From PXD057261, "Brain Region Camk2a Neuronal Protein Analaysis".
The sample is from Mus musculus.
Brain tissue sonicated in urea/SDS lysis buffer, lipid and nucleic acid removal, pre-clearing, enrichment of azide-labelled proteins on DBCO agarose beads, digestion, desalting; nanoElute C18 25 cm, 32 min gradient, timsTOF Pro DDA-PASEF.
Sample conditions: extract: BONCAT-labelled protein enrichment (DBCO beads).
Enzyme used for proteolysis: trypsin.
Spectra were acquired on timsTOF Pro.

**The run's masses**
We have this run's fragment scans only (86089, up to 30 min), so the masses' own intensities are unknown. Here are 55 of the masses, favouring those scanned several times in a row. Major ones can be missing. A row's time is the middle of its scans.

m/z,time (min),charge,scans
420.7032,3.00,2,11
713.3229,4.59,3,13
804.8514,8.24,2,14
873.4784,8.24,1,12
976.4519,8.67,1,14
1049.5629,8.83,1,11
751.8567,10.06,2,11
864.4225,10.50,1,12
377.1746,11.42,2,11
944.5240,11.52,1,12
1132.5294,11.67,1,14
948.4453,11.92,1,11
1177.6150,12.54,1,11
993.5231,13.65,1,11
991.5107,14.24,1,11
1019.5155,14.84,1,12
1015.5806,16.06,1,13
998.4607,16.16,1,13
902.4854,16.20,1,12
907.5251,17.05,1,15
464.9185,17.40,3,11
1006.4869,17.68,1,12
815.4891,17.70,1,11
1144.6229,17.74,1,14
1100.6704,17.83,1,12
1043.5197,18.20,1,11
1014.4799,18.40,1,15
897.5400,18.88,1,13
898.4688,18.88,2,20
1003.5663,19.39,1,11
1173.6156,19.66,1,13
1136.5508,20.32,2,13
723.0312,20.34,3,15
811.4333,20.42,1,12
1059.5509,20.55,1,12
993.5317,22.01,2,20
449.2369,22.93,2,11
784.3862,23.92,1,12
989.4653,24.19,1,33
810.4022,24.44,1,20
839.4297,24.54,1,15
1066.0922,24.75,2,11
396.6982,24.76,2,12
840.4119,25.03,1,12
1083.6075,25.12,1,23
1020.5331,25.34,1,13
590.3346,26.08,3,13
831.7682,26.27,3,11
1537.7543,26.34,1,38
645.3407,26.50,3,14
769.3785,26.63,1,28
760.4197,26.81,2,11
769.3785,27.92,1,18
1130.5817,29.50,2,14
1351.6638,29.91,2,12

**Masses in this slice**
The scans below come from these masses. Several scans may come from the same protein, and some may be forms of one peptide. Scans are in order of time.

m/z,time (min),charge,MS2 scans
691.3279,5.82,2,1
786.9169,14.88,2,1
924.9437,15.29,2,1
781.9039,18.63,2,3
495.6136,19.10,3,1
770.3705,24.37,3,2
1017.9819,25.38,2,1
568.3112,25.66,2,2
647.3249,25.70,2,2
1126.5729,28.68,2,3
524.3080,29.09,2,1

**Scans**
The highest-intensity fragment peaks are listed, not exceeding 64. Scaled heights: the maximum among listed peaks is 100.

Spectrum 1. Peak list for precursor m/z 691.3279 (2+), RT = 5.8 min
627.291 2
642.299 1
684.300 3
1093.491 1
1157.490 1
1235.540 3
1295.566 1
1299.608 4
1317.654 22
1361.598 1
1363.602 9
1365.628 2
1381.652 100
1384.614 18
Likeliest peptide: RKNPAM(ox)YENDK (toss-up, 60%); anything else (toss-up, 40%)
Source protein: Cytochrome b-c1 complex subunit 8 (Uqcrq, Q9CQ69), if the peptide is right
Marked peaks: {"1381.65": "precursor", "1235.54": "b(10)"}

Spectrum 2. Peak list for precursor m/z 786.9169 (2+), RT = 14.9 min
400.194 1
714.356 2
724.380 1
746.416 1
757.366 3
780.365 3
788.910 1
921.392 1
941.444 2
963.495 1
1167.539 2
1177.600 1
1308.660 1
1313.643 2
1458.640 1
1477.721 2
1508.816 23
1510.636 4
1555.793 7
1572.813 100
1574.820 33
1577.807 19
Likeliest peptide: NREPLM(ox)PSPQFIK (very likely, 90%)
Source protein: Mitochondrial import receptor subunit TOM70 (Tomm70, Q9CZW5)
Marked peaks: {"1572.81": "precursor", "757.37": "b(6)", "1313.64": "b(11)", "941.44": "b(8)", "400.19": "b(3)", "963.50": "y(8)"}

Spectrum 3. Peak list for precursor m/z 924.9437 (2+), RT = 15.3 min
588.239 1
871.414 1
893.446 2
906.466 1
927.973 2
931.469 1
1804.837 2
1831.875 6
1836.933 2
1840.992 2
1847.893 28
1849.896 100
Likeliest peptide: TSQEELLAEM(ox)VQGQNR (toss-up, 60%); anything else (toss-up, 40%)
Source protein: Zinc finger CCCH domain-containing protein 14 (Zc3h14, Q8BJ05), if the peptide is right
Marked peaks: -

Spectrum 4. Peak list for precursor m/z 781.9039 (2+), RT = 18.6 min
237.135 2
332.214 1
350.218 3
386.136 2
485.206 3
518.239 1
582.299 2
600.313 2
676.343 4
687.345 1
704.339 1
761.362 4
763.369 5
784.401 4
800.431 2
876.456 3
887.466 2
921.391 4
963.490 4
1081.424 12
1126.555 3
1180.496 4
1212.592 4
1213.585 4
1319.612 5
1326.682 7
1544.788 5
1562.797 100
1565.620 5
Likeliest peptide: HVISYSLSPFEQR (near certain, 99%)
Source protein: Cytochrome b-c1 complex subunit 8 (Uqcrq, Q9CQ69)
Marked peaks: {"1562.80": "precursor", "1326.68": "y(11)", "763.37": "y(6)", "1213.59": "y(10)", "963.49": "y(8)", "676.34": "y(5)", "350.22": "b(3)", "1126.56": "y(9)", "876.46": "y(7)", "887.47": "b(8)", "237.14": "b(2)", "600.31": "b(5)", "800.43": "b(7)", "582.30": "b(5)-H2O", "332.21": "b(3)-H2O", "687.35": "b(6)"}

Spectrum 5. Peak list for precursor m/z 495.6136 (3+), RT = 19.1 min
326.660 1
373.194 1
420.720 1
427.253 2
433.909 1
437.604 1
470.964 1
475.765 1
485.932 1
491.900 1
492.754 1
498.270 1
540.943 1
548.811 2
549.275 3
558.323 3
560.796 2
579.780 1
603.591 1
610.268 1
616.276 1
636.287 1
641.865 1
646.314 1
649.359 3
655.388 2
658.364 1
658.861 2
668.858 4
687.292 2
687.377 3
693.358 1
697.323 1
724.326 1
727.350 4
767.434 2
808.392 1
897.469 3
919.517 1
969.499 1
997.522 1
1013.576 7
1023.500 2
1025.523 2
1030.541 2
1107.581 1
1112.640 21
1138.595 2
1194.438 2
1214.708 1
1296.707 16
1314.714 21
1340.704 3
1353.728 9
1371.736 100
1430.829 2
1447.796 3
Likeliest peptide: LGW(ox)VRPDLGQLSK (toss-up, 60%); anything else (toss-up, 40%)
Source protein: NADH dehydrogenase [ubiquinone] 1 alpha subcomplex subunit 8 (Ndufa8, Q9DCJ5), if the peptide is right
Marked peaks: {"1371.74": "y(12)", "1314.71": "y(11)", "1112.64": "y(10)", "1296.71": "y(11)-H2O", "1353.73": "y(12)-H2O", "1013.58": "y(9)", "560.80": "b(10)-H2O^2", "1138.60": "b(10)", "420.72": "b(7)^2"}

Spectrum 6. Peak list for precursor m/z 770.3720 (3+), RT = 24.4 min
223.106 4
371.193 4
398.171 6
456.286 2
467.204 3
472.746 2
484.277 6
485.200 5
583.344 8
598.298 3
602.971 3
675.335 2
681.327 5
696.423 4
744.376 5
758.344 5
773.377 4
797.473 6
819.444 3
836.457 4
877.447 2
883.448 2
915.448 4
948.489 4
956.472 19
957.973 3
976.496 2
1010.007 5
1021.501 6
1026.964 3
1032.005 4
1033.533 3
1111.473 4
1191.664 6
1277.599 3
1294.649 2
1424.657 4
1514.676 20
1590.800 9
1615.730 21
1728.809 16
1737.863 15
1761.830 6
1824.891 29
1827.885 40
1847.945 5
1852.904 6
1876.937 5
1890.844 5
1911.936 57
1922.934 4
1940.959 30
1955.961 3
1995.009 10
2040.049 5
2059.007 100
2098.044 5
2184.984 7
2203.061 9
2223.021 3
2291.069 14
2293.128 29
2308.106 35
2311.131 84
Likeliest peptide: SYFSSFTDDIISQPM(ox)LKGEK (very likely, 90%)
Source protein: Mitochondrial import receptor subunit TOM70 (Tomm70, Q9CZW5)
Marked peaks: {"2059.01": "y(18)", "1911.94": "y(17)", "1824.89": "y(16)", "956.47": "y(17)^2", "1737.86": "y(15)", "1995.01": "y(18)-CH4SO", "1590.80": "y(14)", "1021.50": "y(18)-NH3^2", "398.17": "b(3)", "1847.95": "y(17)-CH4SO", "485.20": "b(4)", "223.11": "a(2)", "1033.53": "y(9)"}

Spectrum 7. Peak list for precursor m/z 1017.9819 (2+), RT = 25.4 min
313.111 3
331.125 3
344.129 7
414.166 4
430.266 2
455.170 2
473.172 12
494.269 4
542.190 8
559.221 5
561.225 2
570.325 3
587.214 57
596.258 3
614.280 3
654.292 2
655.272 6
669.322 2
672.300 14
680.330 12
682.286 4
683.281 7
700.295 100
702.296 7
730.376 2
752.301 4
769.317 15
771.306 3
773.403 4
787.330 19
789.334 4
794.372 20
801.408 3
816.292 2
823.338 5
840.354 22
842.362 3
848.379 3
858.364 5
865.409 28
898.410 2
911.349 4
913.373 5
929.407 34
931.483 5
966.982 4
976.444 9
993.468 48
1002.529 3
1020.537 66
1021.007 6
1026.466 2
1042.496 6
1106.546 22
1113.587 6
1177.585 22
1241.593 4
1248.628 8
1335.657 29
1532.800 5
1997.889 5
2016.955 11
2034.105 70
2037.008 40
Likeliest peptide: C(pyrocam)LSENISAAIQANGEM(ox)VTK (likely, 70%); anything else (long shot, 30%)
Source protein: Exportin-1 (Xpo1, Q6P5F9), if the peptide is right
Marked peaks: {"700.30": "b(6)", "587.21": "b(5)", "993.47": "y(9)", "929.41": "b(9)", "1335.66": "y(13)", "865.41": "y(8)", "1106.55": "y(10)", "1177.59": "y(11)", "840.35": "b(8)-H2O", "794.37": "y(7)", "787.33": "b(7)", "769.32": "b(7)-H2O", "672.30": "a(6)", "680.33": "y(6)", "473.17": "b(4)", "976.44": "y(9)-NH3", "1248.63": "y(12)", "344.13": "b(3)", "683.28": "b(6)-NH3", "1042.50": "b(10)", "1113.59": "y(11)-CH4SO", "559.22": "a(5)", "858.36": "b(8)", "682.29": "b(6)-H2O", "494.27": "y(4)", "1241.59": "b(12)", "848.38": "y(8)-NH3", "331.13": "int SEN", "801.41": "y(8)-CH4SO", "730.38": "y(7)-CH4SO", "430.27": "y(4)-CH4SO"}

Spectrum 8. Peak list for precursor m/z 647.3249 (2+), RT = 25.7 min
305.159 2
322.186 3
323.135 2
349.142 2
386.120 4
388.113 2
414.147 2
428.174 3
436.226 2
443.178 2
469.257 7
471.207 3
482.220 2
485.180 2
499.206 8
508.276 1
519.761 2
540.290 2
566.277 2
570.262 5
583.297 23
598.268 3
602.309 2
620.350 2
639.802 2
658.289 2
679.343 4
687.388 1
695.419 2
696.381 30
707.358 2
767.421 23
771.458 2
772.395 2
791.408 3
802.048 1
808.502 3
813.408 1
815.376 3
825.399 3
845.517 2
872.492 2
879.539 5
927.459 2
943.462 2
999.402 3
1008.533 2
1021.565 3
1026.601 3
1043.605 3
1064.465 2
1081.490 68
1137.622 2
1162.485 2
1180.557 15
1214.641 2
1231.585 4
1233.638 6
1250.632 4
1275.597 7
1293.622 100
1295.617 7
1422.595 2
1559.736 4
Likeliest peptide: LVN(-nh3)GC(cam)ALNFFR (likely, 75%); anything else (long shot, 25%)
Source protein: NADH dehydrogenase [ubiquinone] 1 alpha subcomplex subunit 8 (Ndufa8, Q9DCJ5), if the peptide is right
Marked peaks: {"1081.49": "y(9)", "696.38": "y(5)", "583.30": "y(4)", "767.42": "y(6)", "1180.56": "y(10)", "469.26": "y(3)", "679.34": "y(5)-NH3", "598.27": "b(6)", "825.40": "b(8)", "322.19": "y(2)", "927.46": "y(7)", "566.28": "y(4)-NH3", "305.16": "y(2)-NH3", "1064.47": "y(9)-NH3", "414.15": "int VN(-nh3)GC(cam)"}

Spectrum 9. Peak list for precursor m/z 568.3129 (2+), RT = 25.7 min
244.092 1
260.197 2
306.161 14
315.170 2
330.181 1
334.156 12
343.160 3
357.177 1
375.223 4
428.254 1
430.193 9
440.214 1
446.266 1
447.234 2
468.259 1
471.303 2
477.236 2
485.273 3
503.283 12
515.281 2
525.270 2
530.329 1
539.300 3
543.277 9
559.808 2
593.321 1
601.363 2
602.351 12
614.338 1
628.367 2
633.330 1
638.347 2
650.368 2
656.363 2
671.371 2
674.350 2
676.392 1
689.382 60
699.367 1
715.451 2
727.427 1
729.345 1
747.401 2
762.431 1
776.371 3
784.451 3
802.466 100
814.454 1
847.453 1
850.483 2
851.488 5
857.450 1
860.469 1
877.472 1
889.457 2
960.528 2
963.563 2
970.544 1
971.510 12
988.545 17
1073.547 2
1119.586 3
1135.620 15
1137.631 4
Likeliest peptide: FWLSVQDLK (near certain, 99%)
Source protein: Regulator of G-protein signaling 6 (Rgs6, Q9Z2H2)
Marked peaks: {"802.47": "y(7)", "689.38": "y(6)", "988.55": "y(8)", "1135.62": "precursor", "306.16": "a(2)", "503.28": "y(4)", "602.35": "y(5)", "334.16": "b(2)", "430.19": "int SVQD", "375.22": "y(3)", "343.16": "int VQD", "485.27": "y(4)-H2O", "784.45": "y(7)-H2O", "671.37": "y(6)-H2O", "447.23": "b(3)", "260.20": "y(2)", "357.18": "int QDL", "244.09": "int QD", "970.54": "y(8)-H2O"}

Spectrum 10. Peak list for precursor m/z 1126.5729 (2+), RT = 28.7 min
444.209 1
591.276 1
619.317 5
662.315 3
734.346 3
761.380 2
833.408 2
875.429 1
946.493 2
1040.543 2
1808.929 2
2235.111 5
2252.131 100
Likeliest peptide: GDSALFAVNGFNILVDGGSDRK (very likely, 90%)
Source protein: Microtubule-associated protein 1A (Map1a, Q9QYR6)
Marked peaks: {"2252.13": "precursor", "619.32": "y(6)", "734.35": "y(7)", "662.32": "b(7)", "761.38": "b(8)", "833.41": "y(8)", "1808.93": "y(17)", "946.49": "y(9)", "1040.54": "y(20)^2", "591.28": "b(6)", "444.21": "b(5)", "875.43": "b(9)"}

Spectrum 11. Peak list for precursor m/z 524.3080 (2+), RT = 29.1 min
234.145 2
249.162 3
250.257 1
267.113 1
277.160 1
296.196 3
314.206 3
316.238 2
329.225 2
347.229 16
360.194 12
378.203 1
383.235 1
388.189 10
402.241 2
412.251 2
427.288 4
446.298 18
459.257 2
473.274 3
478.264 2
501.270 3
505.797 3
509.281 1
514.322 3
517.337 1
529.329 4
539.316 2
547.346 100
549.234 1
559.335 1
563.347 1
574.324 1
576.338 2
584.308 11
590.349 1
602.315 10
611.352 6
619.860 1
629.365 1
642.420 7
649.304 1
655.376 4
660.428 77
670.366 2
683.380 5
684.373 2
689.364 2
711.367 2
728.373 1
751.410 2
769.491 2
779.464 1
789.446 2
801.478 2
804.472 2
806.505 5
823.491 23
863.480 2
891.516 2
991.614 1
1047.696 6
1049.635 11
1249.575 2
Likeliest peptide: (pyro)-QLYLTVLSK (near certain, 99%)
Source protein: Exportin-1 (Xpo1, Q6P5F9)
Marked peaks: {"547.35": "y(5)", "660.43": "y(6)", "823.49": "y(7)", "446.30": "y(4)", "347.23": "y(3)", "360.19": "a(3)", "584.31": "b(5)-H2O", "602.32": "b(5)", "388.19": "b(3)", "642.42": "y(6)-H2O", "683.38": "b(6)-H2O", "529.33": "y(5)-H2O", "314.21": "int LTV", "296.20": "int LTV-H2O", "501.27": "b(4)", "473.27": "a(4)", "412.25": "y(7)^2", "234.15": "y(2)", "378.20": "int YLT", "574.32": "a(5)"}

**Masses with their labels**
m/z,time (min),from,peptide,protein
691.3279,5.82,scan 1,RKNPAM(ox)YENDK (uncertain),"Uqcrq, if the peptide is right"
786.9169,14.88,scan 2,NREPLM(ox)PSPQFIK,Tomm70
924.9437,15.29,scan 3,TSQEELLAEM(ox)VQGQNR (uncertain),"Zc3h14, if the peptide is right"
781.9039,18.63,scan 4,HVISYSLSPFEQR,Uqcrq
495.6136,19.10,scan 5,LGW(ox)VRPDLGQLSK (uncertain),"Ndufa8, if the peptide is right"
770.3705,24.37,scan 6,SYFSSFTDDIISQPM(ox)LKGEK,Tomm70
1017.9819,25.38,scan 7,C(pyrocam)LSENISAAIQANGEM(ox)VTK (uncertain),"Xpo1, if the peptide is right"
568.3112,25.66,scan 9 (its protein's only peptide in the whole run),FWLSVQDLK,Rgs6 (rests on one peptide)
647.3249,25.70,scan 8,LVN(-nh3)GC(cam)ALNFFR (uncertain),"Ndufa8, if the peptide is right"
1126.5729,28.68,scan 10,GDSALFAVNGFNILVDGGSDRK,Map1a
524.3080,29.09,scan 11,(pyro)-QLYLTVLSK,Xpo1

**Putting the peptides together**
- Scans 2 and 6: 2 peptides of Mitochondrial import receptor subunit TOM70 (Tomm70, Q9CZW5). These scans cover residues 249-281 of its 611 residues.